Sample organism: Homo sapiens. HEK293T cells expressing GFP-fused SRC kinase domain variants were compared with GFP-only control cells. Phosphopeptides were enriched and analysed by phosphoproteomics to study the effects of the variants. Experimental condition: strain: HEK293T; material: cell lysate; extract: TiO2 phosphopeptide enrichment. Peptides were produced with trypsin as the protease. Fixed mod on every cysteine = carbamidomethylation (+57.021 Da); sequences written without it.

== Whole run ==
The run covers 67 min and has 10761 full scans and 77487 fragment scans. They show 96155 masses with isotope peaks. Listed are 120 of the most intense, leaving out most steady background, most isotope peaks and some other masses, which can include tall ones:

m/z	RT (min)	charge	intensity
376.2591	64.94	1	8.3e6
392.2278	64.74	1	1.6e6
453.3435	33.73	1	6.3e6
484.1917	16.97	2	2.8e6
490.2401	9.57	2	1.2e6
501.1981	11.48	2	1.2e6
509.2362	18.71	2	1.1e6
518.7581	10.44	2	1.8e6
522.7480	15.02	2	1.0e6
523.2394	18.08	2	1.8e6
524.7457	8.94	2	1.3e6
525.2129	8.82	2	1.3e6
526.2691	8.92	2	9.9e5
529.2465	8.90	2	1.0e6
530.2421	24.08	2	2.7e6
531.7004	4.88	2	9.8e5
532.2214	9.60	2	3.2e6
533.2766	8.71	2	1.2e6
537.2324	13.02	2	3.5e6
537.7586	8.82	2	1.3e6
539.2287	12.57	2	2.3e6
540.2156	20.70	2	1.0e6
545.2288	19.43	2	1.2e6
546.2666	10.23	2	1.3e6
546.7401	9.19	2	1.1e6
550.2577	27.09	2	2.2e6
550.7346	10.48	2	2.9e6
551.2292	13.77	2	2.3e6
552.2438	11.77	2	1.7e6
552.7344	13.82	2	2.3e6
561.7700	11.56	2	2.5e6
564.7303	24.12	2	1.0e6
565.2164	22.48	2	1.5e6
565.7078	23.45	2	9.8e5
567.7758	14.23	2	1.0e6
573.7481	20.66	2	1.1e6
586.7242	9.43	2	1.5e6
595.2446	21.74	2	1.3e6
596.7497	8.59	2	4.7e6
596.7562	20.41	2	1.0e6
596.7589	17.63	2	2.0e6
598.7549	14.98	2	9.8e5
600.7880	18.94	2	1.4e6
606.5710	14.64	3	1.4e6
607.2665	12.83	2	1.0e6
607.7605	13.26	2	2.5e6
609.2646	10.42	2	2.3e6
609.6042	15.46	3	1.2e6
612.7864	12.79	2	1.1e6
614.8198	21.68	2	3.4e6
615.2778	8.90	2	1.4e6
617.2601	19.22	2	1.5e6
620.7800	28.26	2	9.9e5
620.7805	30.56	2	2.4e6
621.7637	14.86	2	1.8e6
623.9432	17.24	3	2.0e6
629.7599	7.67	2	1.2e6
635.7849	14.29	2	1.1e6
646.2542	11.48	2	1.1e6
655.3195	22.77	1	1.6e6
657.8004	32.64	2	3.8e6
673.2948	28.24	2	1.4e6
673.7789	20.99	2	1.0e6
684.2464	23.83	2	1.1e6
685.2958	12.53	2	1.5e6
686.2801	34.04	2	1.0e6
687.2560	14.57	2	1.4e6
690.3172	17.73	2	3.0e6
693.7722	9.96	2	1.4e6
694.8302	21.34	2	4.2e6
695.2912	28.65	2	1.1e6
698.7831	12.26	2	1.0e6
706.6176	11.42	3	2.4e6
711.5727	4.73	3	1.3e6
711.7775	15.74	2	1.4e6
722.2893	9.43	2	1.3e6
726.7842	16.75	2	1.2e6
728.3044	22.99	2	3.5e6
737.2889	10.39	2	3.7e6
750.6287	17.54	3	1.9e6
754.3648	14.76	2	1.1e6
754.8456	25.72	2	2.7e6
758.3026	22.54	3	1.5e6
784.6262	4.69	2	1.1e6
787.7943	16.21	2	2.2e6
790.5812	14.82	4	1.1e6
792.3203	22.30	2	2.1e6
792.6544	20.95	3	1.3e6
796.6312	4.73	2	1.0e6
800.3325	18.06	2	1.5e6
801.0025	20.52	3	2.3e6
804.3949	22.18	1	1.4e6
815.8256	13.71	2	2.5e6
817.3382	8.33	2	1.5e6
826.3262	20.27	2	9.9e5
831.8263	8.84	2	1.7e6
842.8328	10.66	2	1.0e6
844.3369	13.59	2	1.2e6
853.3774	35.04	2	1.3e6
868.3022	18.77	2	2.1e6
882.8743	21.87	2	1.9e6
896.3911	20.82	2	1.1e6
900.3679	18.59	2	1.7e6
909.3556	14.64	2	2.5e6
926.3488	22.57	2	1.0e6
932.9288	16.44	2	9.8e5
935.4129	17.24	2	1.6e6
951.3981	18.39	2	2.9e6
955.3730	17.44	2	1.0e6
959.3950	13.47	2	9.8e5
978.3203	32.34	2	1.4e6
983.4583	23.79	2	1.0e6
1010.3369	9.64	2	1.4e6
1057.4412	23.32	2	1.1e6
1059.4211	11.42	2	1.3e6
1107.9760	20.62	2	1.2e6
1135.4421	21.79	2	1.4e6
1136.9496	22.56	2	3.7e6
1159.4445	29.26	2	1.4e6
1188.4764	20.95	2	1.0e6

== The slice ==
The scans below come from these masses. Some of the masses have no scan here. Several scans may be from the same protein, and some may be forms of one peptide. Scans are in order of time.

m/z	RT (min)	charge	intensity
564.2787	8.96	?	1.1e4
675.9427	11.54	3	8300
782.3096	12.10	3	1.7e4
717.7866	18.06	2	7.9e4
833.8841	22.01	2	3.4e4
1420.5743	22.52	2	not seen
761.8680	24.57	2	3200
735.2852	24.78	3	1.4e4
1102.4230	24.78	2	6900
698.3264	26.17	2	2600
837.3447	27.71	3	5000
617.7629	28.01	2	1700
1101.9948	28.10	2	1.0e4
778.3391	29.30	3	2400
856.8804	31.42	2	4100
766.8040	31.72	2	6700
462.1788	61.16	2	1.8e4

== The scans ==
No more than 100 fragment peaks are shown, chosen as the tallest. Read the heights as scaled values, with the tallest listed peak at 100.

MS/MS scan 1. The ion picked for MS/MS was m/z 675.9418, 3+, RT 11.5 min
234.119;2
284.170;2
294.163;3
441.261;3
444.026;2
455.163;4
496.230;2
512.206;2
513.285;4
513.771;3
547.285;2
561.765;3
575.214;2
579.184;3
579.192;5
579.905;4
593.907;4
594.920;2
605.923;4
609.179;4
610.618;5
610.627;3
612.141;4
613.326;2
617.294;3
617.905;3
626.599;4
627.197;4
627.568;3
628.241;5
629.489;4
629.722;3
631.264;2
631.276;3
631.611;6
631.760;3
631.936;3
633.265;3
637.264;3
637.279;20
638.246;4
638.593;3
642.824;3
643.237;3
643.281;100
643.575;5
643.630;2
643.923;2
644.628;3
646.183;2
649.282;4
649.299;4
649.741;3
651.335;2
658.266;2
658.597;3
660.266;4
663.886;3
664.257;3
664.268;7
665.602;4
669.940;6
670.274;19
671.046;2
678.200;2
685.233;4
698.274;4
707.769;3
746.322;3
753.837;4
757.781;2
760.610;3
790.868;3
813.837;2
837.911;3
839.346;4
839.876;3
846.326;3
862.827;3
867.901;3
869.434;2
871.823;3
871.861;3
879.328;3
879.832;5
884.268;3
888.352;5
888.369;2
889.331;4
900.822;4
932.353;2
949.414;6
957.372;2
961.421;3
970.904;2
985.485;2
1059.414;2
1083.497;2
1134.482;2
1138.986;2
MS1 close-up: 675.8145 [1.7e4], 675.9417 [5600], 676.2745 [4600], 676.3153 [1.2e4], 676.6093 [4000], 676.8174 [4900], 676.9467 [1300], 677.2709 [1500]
Best candidate: LHGRS(+79.97)DES(+79.97)DQQESLHK
Assignment confidence: fair
Next best: LHGRSDES(+79.97)DQQES(+79.97)LHK, speculative
Positional isomers that this scan does not fully resolve.
From: Translation initiation factor eIF2B subunit beta (EIF2B2, P49770)
Peaks accounted for (top candidate):
m/z 284.17: y2+
m/z 613.33: y5+
m/z 869.43: y7+
m/z 698.27: y11++
m/z 638.25: y15+++
m/z 631.28: b5+
m/z 579.18: b9++
m/z 871.82: b14++
m/z 631.76: y10-H2O++
m/z 649.28: y11-H3PO4++
m/z 839.35: y14-H3PO4++
m/z 879.33: y14-H2O++
m/z 879.83: y14-NH3++
m/z 658.27: b11-H3PO4++
m/z 862.83: b14-H2O++
m/z 643.28: parent-H3PO4+++
m/z 669.94: parent-H2O+++
m/z 670.27: parent-NH3+++

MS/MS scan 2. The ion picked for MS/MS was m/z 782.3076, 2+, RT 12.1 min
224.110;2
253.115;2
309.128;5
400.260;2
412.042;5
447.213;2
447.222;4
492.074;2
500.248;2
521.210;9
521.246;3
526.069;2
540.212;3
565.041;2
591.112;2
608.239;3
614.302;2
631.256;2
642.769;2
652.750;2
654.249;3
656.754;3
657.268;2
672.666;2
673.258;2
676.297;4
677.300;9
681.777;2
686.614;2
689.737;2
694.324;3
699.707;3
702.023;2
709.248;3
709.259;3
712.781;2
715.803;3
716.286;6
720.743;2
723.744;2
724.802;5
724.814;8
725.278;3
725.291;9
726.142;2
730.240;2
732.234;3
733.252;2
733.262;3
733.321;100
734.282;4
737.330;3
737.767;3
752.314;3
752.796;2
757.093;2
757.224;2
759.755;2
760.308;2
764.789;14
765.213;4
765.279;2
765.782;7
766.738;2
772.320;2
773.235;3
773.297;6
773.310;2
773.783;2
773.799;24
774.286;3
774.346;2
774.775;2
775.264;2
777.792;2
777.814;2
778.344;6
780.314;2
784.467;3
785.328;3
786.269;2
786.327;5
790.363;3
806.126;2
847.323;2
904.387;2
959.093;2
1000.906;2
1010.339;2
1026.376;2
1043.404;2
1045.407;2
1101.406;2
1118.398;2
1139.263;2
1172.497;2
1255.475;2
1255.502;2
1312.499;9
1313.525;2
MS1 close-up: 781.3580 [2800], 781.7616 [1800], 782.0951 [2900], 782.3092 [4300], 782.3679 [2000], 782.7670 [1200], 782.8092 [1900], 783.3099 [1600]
Best candidate: NHGPDSGIGS(+79.97)DNGEK
Assignment confidence: firm
From: Leucine-rich repeat and calponin homology domain-containing protein 2 (LRCH2, Q5VUJ6)
Peaks accounted for:
m/z 447.22: y4+
m/z 786.27: y7+
m/z 1043.40: y10+
m/z 1255.48: y12+
m/z 1312.50: y13+
m/z 656.75: y13++
m/z 725.29: y14++
m/z 309.13: b3+
m/z 521.21: b5+
m/z 608.24: b6+
m/z 778.34: b8+
m/z 709.26: b14++
m/z 631.26: y6-H3PO4+
m/z 1026.38: y10-NH3+
m/z 676.30: y14-H3PO4++
m/z 716.29: y14-H2O++
m/z 904.39: b10-H3PO4+
m/z 224.11: a2+
m/z 733.32: parent-H3PO4++
m/z 773.30: parent-H2O++
m/z 773.80: parent-NH3++

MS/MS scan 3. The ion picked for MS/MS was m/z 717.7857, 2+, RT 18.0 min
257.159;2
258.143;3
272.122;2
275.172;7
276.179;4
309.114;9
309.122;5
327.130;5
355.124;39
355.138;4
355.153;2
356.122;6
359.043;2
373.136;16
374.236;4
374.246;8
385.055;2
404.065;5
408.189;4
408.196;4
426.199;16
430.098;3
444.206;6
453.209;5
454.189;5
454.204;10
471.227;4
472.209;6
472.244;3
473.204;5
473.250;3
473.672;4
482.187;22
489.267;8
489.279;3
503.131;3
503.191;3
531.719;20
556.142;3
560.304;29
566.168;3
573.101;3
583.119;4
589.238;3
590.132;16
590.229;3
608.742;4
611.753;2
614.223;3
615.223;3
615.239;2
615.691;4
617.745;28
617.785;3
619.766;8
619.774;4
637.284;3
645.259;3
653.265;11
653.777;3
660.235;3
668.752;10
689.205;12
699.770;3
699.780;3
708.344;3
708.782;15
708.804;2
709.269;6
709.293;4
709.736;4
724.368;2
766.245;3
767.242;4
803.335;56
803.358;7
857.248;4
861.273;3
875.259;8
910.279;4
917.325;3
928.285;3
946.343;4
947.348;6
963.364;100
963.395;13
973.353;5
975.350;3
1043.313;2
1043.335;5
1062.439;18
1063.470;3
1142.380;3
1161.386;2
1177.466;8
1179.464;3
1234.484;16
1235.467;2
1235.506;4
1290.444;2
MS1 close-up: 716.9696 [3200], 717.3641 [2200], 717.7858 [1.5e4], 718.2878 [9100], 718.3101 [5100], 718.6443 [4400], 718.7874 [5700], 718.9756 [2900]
Best candidate: EAGDVCY(+79.97)ADVQK
Assignment confidence: firm
From: Serine/arginine-rich splicing factor 9 (SRSF9, Q13242)
Peaks accounted for:
m/z 275.17: y2+
m/z 374.24: y3+
m/z 489.27: y4+
m/z 560.30: y5+
m/z 803.34: y6+
m/z 963.36: y7+
m/z 482.19: y7++
m/z 1062.44: y8+
m/z 531.72: y8++
m/z 1177.47: y9+
m/z 589.24: y9++
m/z 1234.48: y10+
m/z 617.75: y10++
m/z 653.27: y11++
m/z 373.14: b4+
m/z 472.21: b5+
m/z 875.26: b7+
m/z 257.16: y2-H2O+
m/z 258.14: y2-NH3+
m/z 472.24: y4-NH3+
m/z 946.34: y7-NH3+
m/z 473.67: y7-NH3++
m/z 608.74: y10-H2O++
m/z 355.12: b4-H2O+
m/z 454.19: b5-H2O+
m/z 614.22: b6-H2O+
m/z 857.25: b7-H2O+
m/z 928.29: b8-H2O+
m/z 1043.31: b9-H2O+
m/z 1142.38: b10-H2O+
m/z 708.78: parent-H2O++
m/z 709.27: parent-NH3++
m/z 272.12: int GDV
m/z 404.07: int CY(+79.97)
m/z 430.10: int Y(+79.97)AD
m/z 590.13: int CY(+79.97)AD

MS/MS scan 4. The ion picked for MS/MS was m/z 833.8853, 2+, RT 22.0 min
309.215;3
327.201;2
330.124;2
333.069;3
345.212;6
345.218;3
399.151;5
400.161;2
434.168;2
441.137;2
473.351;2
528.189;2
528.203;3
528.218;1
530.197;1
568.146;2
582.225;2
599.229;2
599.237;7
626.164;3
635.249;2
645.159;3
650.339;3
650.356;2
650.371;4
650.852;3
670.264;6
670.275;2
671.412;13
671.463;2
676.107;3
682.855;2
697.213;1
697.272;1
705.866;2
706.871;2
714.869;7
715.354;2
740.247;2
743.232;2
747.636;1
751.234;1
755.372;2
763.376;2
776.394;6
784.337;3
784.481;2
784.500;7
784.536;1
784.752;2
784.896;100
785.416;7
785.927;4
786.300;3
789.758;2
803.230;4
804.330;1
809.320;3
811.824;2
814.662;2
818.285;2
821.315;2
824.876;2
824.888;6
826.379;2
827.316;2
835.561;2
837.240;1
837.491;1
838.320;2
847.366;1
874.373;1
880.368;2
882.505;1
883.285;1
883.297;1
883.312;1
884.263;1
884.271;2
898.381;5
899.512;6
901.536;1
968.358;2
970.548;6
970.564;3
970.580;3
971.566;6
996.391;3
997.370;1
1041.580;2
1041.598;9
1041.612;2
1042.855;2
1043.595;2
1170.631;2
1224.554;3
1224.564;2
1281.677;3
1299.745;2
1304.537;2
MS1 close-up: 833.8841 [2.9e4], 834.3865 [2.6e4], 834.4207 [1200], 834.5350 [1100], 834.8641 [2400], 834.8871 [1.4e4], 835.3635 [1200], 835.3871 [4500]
Best candidate: S(+79.97)AEEEAADLPTKPTK
Assignment confidence: firm
From: PEST proteolytic signal-containing nuclear protein (PCNP, Q8WW12)
Peaks accounted for:
m/z 345.21: y3+
m/z 671.41: y6+
m/z 784.50: y7+
m/z 899.51: y8+
m/z 970.56: y9+
m/z 1041.60: y10+
m/z 1170.63: y11+
m/z 650.34: y12++
m/z 714.87: y13++
m/z 626.16: b5+
m/z 697.21: b6+
m/z 883.29: b8+
m/z 327.20: y3-H2O+
m/z 882.51: y8-NH3+
m/z 1281.68: y12-H2O+
m/z 705.87: y13-H2O++
m/z 399.15: b4-H3PO4+
m/z 528.19: b5-H3PO4+
m/z 599.23: b6-H3PO4+
m/z 670.26: b7-H3PO4+
m/z 898.38: b9-H3PO4+
m/z 1224.56: b12-H3PO4+
m/z 1304.54: b12-H2O+
m/z 784.90: parent-H3PO4++
m/z 824.88: parent-H2O++

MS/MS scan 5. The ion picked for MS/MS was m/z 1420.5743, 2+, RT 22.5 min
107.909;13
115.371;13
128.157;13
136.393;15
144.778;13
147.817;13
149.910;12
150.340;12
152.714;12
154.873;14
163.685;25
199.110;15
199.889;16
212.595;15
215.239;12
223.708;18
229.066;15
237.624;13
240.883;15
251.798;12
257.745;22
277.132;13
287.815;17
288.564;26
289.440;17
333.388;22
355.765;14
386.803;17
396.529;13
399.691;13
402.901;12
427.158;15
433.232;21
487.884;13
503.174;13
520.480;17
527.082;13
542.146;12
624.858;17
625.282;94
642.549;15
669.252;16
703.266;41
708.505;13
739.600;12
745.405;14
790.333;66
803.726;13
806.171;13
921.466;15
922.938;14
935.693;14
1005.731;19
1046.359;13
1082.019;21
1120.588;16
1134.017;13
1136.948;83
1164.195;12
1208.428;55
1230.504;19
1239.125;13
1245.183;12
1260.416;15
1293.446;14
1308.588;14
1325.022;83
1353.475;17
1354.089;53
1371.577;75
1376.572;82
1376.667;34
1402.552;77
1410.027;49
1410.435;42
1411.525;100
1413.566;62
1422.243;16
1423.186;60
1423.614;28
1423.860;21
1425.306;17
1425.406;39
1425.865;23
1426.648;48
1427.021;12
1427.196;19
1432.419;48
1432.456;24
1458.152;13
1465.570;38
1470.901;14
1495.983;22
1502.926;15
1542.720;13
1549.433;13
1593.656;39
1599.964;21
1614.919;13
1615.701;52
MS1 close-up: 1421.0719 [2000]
Best candidate: ENMAQESSIQEQGVTSNTSDSES(+79.97)SSK
Assignment confidence: speculative
Next best: ENMAQESSIQEQGVTSNTSDSESS(+79.97)SK, speculative; ENMAQESSIQEQGVTSNTSDSESSS(+79.97)K, speculative; ENMAQESSIQEQGVTSNTSDS(+79.97)ESSSK, speculative
Positional isomers that this scan does not fully resolve.
From: Isoform 2 of Disks large homolog 3 (DLG3, Q92796-2) (or a close relative), if the peptide is right
Peaks accounted for (top candidate):
m/z 1208.43: y11+
m/z 1465.57: y14+
m/z 1593.66: y15+
m/z 703.27: b6+
m/z 1230.50: b11-NH3+
m/z 1615.70: b15-NH3+
m/z 1371.58: parent-H3PO4++

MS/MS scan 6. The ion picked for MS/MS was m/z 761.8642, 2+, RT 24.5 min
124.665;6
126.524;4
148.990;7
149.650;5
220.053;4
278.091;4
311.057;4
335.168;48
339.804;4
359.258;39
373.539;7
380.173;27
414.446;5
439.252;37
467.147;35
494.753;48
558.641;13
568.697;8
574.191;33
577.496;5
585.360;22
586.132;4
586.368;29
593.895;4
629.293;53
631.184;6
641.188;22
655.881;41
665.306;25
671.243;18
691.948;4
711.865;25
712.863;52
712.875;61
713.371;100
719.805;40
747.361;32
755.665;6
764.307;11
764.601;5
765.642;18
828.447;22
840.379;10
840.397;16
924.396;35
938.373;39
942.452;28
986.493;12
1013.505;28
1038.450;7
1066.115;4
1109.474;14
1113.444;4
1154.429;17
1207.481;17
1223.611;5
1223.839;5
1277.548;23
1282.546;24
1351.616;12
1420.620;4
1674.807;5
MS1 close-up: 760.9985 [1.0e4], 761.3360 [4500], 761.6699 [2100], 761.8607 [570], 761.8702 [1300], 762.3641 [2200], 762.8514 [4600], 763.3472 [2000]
Best candidate: RGSLS(+79.97)NAGDPEIVK
Assignment confidence: fair
Next best: RGS(+79.97)LSNAGDPEIVK, speculative
Positional isomers that this scan does not fully resolve.
From: Nardilysin (NRDC, O43847)
Peaks accounted for (top candidate):
m/z 585.36: y5+
m/z 828.45: y8+
m/z 1109.47: y10+
m/z 938.37: b9+
m/z 1277.55: b12+
m/z 840.40: b9-H3PO4+
m/z 712.88: parent-H3PO4++
m/z 713.37: parent-H3PO4++ isotope

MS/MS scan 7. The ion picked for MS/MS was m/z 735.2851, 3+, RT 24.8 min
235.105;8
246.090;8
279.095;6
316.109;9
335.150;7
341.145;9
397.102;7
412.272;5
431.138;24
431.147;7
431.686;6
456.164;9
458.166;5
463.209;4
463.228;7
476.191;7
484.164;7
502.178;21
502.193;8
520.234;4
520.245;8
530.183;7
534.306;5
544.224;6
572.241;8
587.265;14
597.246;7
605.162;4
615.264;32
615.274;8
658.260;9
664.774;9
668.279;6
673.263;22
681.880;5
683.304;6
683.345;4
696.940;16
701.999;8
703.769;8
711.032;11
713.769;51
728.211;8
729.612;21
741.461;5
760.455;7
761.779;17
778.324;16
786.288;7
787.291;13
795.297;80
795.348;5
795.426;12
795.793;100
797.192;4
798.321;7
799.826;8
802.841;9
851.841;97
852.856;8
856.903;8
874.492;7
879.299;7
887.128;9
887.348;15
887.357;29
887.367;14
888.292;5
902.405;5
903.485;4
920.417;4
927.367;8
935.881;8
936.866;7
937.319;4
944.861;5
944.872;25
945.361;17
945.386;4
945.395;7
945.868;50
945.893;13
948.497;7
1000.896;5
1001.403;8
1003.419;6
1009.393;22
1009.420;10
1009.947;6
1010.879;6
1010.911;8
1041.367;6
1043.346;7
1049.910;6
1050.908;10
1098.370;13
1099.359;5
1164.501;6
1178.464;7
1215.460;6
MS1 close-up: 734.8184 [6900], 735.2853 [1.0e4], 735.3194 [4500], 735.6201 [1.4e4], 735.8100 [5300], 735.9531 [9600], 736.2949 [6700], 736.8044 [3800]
Best candidate: DAEDAIYGRN(+0.98)GY(+79.97)DYGQCR
Assignment confidence: good
From: Serine/arginine-rich splicing factor 9 (SRSF9, Q13242)
Peaks accounted for:
m/z 335.15: y2+
m/z 463.21: y3+
m/z 520.23: y4+
m/z 683.30: y5+
m/z 798.32: y6+
m/z 1041.37: y7+
m/z 1098.37: y8+
m/z 713.77: y11++
m/z 795.30: y12++
m/z 851.84: y13++
m/z 887.36: y14++
m/z 944.87: y15++
m/z 1009.39: y16++
m/z 673.26: y16+++
m/z 696.94: y17+++
m/z 316.11: b3+
m/z 431.14: b4+
m/z 502.18: b5+
m/z 615.26: b6+
m/z 778.32: b7+
m/z 703.77: b12++
m/z 786.29: y12-H2O++
m/z 935.88: y15-H2O++
m/z 484.16: b5-H2O+
m/z 597.25: b6-H2O+
m/z 587.27: a6+
m/z 729.61: parent-NH3+++
m/z 795.79: y12++ isotope

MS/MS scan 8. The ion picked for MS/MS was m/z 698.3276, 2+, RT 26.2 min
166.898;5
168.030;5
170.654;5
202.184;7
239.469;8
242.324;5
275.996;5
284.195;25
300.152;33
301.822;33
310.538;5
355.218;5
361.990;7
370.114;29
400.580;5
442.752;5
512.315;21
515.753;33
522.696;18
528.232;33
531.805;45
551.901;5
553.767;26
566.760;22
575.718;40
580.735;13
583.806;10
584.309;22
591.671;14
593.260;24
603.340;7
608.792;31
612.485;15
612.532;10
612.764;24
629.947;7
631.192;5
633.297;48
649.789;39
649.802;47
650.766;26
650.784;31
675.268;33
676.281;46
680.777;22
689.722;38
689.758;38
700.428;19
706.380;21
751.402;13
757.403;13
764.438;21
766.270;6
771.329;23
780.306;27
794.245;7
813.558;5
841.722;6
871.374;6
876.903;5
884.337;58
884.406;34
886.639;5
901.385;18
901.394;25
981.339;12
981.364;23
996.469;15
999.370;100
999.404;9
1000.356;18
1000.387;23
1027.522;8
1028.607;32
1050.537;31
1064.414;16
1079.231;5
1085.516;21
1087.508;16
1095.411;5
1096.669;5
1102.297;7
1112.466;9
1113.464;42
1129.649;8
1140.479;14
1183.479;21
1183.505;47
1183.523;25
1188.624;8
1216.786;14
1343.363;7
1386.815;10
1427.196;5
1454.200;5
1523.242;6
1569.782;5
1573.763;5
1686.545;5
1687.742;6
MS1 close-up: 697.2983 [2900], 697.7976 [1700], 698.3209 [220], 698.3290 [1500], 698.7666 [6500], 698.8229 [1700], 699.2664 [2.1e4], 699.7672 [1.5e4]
Best candidate: VIAIDSDAES(+79.97)PAK
Assignment confidence: good
From: Retinoblastoma-like protein 1 (RBL1, P28749)
Peaks accounted for:
m/z 884.34: y8+
m/z 999.37: y9+
m/z 1112.47: y10+
m/z 1183.48: y11+
m/z 284.20: b3+
m/z 512.32: b5+
m/z 584.31: y6-H3PO4+
m/z 901.39: y9-H3PO4+
m/z 981.36: y9-H2O+
m/z 1095.41: y10-NH3+
m/z 1085.52: y11-H3PO4+

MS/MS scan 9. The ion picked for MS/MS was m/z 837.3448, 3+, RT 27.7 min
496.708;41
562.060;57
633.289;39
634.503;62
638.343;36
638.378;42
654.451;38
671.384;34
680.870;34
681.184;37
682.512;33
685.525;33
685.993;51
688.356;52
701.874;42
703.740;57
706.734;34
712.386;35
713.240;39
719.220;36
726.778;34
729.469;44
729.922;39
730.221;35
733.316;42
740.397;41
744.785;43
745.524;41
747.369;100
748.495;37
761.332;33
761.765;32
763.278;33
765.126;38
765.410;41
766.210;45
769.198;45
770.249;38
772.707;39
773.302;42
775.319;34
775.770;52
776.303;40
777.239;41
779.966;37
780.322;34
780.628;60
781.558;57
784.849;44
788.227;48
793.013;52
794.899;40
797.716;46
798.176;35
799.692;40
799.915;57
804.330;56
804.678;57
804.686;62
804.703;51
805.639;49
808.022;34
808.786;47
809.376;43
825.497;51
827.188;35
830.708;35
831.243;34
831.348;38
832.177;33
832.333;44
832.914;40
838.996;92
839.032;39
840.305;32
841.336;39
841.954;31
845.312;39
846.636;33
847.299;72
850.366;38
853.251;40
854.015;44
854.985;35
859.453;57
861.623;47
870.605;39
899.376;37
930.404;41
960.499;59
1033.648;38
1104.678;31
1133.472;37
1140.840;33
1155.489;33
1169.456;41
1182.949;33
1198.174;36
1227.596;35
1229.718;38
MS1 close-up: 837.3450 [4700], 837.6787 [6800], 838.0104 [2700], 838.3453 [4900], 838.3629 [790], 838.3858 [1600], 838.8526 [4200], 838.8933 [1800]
Best candidate: MEEES(+79.97)QS(+79.97)QGRDLTLEENQVK
Assignment confidence: good
From: Structural maintenance of chromosomes protein 1A (SMC1A, Q14683)
Peaks accounted for:
m/z 859.45: y7+
m/z 960.50: y8+
m/z 765.41: y13++
m/z 719.22: b11++
m/z 775.77: b12++
m/z 799.92: y14-H3PO4++
m/z 726.78: b12-H3PO4++
m/z 1133.47: b19-H3PO4++
m/z 804.69: parent-H3PO4+++
m/z 831.35: parent-H2O+++

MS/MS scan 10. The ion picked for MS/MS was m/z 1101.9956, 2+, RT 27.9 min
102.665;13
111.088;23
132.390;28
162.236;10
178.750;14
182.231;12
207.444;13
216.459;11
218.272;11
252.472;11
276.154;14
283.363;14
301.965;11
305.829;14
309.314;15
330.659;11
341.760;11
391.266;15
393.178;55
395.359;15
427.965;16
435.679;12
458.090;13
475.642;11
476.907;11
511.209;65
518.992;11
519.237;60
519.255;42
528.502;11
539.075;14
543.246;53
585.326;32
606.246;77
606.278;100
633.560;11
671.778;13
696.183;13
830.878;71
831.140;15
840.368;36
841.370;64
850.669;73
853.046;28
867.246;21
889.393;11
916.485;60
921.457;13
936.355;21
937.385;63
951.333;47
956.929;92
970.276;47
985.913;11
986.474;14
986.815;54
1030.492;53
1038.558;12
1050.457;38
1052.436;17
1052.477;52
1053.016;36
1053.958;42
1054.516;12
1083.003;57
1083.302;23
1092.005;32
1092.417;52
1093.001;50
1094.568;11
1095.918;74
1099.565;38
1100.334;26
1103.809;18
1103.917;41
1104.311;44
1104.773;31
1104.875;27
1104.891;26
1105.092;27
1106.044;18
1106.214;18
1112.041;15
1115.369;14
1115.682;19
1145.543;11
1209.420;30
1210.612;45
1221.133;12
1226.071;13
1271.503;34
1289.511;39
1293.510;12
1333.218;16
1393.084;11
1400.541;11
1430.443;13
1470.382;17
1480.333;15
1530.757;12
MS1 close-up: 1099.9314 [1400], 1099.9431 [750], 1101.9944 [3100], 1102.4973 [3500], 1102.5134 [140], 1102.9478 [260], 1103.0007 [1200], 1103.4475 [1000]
Best candidate: TPESQPDT(+79.97)PPGTPLVSQDEK
Assignment confidence: tentative
Next best: TPESQPDTPPGT(+79.97)PLVSQDEK, speculative; T(+79.97)PESQPDTPPGTPLVSQDEK, speculative
Positional isomers that this scan does not fully resolve.
From: Bifunctional polynucleotide phosphatase/kinase (PNKP, Q96T60), if the peptide is right
Peaks accounted for (top candidate):
m/z 276.15: y2+
m/z 519.24: y4+
m/z 606.28: y5+
m/z 830.88: y15++
m/z 543.25: b5+
m/z 1271.50: b12-NH3+
m/z 1053.02: parent-H3PO4++
m/z 1093.00: parent-H2O++

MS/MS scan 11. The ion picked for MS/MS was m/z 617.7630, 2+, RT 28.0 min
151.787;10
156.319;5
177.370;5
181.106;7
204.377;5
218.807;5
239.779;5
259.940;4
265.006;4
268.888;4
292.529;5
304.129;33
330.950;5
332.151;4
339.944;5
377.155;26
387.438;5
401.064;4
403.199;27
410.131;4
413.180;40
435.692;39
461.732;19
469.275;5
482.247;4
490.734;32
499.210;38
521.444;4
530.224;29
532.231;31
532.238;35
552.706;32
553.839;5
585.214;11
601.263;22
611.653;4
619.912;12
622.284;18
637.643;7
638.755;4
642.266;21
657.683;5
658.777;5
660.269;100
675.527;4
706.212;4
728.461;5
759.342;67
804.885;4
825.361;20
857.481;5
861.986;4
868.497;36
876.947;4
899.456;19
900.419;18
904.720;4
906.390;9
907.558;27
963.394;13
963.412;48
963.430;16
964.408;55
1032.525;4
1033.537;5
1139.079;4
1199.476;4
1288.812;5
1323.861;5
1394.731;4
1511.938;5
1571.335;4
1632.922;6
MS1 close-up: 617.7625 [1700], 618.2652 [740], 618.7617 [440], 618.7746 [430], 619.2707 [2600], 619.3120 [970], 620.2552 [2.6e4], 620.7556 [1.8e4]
Best candidate: DGVGM(+15.99)VEY(+79.97)LR
Assignment confidence: good
From: Serine/arginine-rich splicing factor 9 (SRSF9, Q13242)
Peaks accounted for:
m/z 660.27: y4+
m/z 759.34: y5+
m/z 906.39: y6+
m/z 963.39: y7+
m/z 642.27: y4-H2O+

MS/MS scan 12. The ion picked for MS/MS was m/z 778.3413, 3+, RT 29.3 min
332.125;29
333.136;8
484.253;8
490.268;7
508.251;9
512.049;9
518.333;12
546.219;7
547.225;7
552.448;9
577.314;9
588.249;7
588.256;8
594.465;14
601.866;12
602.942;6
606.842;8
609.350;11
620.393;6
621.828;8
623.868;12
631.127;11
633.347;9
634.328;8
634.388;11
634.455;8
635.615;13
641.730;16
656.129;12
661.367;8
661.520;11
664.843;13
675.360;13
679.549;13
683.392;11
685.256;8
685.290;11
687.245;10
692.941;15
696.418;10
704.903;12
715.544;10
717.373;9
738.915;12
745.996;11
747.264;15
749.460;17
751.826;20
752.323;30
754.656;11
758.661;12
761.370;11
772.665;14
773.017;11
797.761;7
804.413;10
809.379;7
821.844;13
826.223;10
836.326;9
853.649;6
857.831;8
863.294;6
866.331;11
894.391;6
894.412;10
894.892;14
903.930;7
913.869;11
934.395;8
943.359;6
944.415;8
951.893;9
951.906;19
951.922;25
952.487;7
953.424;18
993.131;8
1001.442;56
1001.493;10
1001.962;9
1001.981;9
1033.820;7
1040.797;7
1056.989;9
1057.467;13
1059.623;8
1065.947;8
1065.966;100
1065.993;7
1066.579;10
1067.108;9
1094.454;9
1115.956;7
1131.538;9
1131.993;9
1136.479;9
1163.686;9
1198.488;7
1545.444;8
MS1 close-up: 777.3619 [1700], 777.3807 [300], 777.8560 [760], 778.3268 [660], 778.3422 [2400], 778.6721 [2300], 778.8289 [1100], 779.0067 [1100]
Best candidate: AMEVDERPTEQY(+79.97)SDIGGLDK
Assignment confidence: good
From: 26S proteasome regulatory subunit 6A (PSMC3, P17980)
Peaks accounted for:
m/z 717.37: y7+
m/z 804.41: y8+
m/z 588.26: y10++
m/z 751.83: y13++
m/z 894.39: y15++
m/z 951.91: y16++
m/z 1001.44: y17++
m/z 1065.97: y18++
m/z 754.66: y19+++
m/z 332.13: b3+
m/z 546.22: b5+
m/z 866.33: b14++
m/z 1057.47: y18-NH3++
m/z 857.83: b14-NH3++
m/z 913.87: b15-H2O++
m/z 772.67: parent-NH3+++
m/z 484.25: int ERPT
m/z 752.32: y13++ isotope

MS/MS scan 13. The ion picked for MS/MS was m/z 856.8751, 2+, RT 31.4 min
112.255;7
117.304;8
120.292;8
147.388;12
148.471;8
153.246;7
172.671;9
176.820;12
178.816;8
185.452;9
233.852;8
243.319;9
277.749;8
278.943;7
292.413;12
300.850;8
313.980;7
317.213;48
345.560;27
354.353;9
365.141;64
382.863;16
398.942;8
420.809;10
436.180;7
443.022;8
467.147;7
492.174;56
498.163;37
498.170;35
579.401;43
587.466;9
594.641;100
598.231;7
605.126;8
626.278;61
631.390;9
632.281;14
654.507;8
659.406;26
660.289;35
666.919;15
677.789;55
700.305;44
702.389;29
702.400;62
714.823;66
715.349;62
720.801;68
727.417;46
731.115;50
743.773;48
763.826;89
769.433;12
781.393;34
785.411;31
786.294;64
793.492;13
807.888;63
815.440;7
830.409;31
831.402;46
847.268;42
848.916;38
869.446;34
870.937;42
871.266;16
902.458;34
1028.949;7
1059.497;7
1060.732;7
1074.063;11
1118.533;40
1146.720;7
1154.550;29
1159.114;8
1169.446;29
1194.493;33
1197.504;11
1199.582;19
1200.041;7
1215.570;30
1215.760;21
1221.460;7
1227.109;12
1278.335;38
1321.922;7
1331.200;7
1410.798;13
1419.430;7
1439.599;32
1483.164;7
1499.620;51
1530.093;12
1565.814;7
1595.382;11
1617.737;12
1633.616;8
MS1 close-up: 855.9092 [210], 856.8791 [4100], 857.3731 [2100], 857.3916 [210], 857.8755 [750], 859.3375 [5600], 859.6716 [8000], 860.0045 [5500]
Best candidate: SVSGS(+79.97)PESDELQELR
Assignment confidence: good
From: Treslin (TICRR, Q7Z2Z1)
Peaks accounted for:
m/z 902.46: y7+
m/z 1118.53: y9+
m/z 1215.57: y10+
m/z 1439.60: y12+
m/z 763.83: y13++
m/z 498.16: b5+
m/z 769.43: y6-H2O+
m/z 714.82: y13-H3PO4++
m/z 626.28: b7-H3PO4+
m/z 807.89: parent-H3PO4++

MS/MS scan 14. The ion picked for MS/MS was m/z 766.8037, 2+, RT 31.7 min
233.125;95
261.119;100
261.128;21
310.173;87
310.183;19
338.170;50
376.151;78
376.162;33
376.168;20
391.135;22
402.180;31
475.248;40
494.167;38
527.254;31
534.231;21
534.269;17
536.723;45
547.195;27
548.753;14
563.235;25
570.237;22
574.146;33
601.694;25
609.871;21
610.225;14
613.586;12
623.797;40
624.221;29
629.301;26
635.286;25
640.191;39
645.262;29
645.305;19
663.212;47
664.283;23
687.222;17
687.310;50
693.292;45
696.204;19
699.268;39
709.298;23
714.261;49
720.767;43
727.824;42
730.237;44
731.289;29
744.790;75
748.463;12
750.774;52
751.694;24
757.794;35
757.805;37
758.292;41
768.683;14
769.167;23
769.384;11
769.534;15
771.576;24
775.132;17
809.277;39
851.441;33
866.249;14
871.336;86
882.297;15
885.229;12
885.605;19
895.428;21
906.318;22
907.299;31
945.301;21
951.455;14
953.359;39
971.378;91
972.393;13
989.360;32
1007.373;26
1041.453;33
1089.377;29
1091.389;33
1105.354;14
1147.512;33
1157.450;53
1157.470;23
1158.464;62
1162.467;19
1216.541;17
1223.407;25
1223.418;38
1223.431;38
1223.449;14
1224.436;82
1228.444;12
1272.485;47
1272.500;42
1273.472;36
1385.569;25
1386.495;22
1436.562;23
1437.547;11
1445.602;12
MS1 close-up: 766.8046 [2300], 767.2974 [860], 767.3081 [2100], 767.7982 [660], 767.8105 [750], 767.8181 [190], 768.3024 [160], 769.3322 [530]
Best candidate: PYDWTY(+79.97)TTDYK
Assignment confidence: firm
From: TIP41-like protein (TIPRL, O75663)
Peaks accounted for:
m/z 310.17: y2+
m/z 971.38: y7+
m/z 1157.45: y8+
m/z 1272.49: y9+
m/z 261.12: b2+
m/z 376.15: b3+
m/z 906.32: b6+
m/z 1007.37: b7+
m/z 1223.43: b9+
m/z 1386.50: b10+
m/z 953.36: y7-H2O+
m/z 645.26: b5-H2O+
m/z 989.36: b7-H2O+
m/z 233.13: a2+
m/z 757.79: parent-H2O++
m/z 758.29: parent-NH3++

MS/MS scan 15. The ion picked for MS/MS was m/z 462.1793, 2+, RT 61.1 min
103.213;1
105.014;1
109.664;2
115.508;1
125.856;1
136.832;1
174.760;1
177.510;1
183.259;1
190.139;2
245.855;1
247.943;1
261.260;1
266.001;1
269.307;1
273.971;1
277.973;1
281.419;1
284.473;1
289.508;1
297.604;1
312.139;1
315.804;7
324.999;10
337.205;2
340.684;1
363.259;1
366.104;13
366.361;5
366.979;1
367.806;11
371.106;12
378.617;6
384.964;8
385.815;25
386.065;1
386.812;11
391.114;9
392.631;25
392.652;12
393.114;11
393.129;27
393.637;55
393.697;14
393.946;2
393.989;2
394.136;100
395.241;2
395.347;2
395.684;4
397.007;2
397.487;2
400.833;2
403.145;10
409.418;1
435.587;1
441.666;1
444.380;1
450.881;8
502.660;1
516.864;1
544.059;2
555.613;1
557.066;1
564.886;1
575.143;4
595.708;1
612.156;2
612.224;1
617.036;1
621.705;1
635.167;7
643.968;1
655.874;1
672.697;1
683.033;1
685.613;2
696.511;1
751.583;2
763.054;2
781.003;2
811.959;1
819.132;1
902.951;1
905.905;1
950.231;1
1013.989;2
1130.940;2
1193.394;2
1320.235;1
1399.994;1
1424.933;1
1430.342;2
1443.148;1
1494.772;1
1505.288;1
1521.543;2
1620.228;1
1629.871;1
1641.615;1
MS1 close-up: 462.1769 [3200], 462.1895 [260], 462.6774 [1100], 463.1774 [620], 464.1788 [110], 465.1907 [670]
Best candidate: unassigned

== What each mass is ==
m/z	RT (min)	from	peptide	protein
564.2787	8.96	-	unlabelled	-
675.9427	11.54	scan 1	LHGRS(+79.97)DES(+79.97)DQQESLHK (site uncertain)	EIF2B2
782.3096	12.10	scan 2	NHGPDSGIGS(+79.97)DNGEK	LRCH2
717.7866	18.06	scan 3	EAGDVCY(+79.97)ADVQK	SRSF9
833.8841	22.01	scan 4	S(+79.97)AEEEAADLPTKPTK	PCNP
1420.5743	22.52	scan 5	ENMAQESSIQEQGVTSNTSDSES(+79.97)SSK (only a guess)	DLG3 (or a close relative), if the peptide is right
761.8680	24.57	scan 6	RGSLS(+79.97)NAGDPEIVK (site uncertain)	NRDC
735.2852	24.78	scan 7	DAEDAIYGRN(+0.98)GY(+79.97)DYGQCR	SRSF9
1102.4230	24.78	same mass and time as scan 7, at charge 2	DAEDAIYGRN(+0.98)GY(+79.97)DYGQCR	SRSF9
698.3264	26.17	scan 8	VIAIDSDAES(+79.97)PAK	RBL1
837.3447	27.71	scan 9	MEEES(+79.97)QS(+79.97)QGRDLTLEENQVK	SMC1A
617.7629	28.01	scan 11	DGVGM(+15.99)VEY(+79.97)LR	SRSF9
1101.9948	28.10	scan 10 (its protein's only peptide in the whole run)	TPESQPDT(+79.97)PPGTPLVSQDEK (only a guess)	PNKP, if the peptide is right (rests on one peptide)
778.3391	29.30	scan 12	AMEVDERPTEQY(+79.97)SDIGGLDK	PSMC3
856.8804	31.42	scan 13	SVSGS(+79.97)PESDELQELR	TICRR
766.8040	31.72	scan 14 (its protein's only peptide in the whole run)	PYDWTY(+79.97)TTDYK	TIPRL (rests on one peptide)
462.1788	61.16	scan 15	unlabelled	-

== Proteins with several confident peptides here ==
- Scans 3, 7 and 11: 3 peptides of Serine/arginine-rich splicing factor 9 (SRSF9, Q13242). These scans cover residues 64-81 and 133-154 of its 221 residues.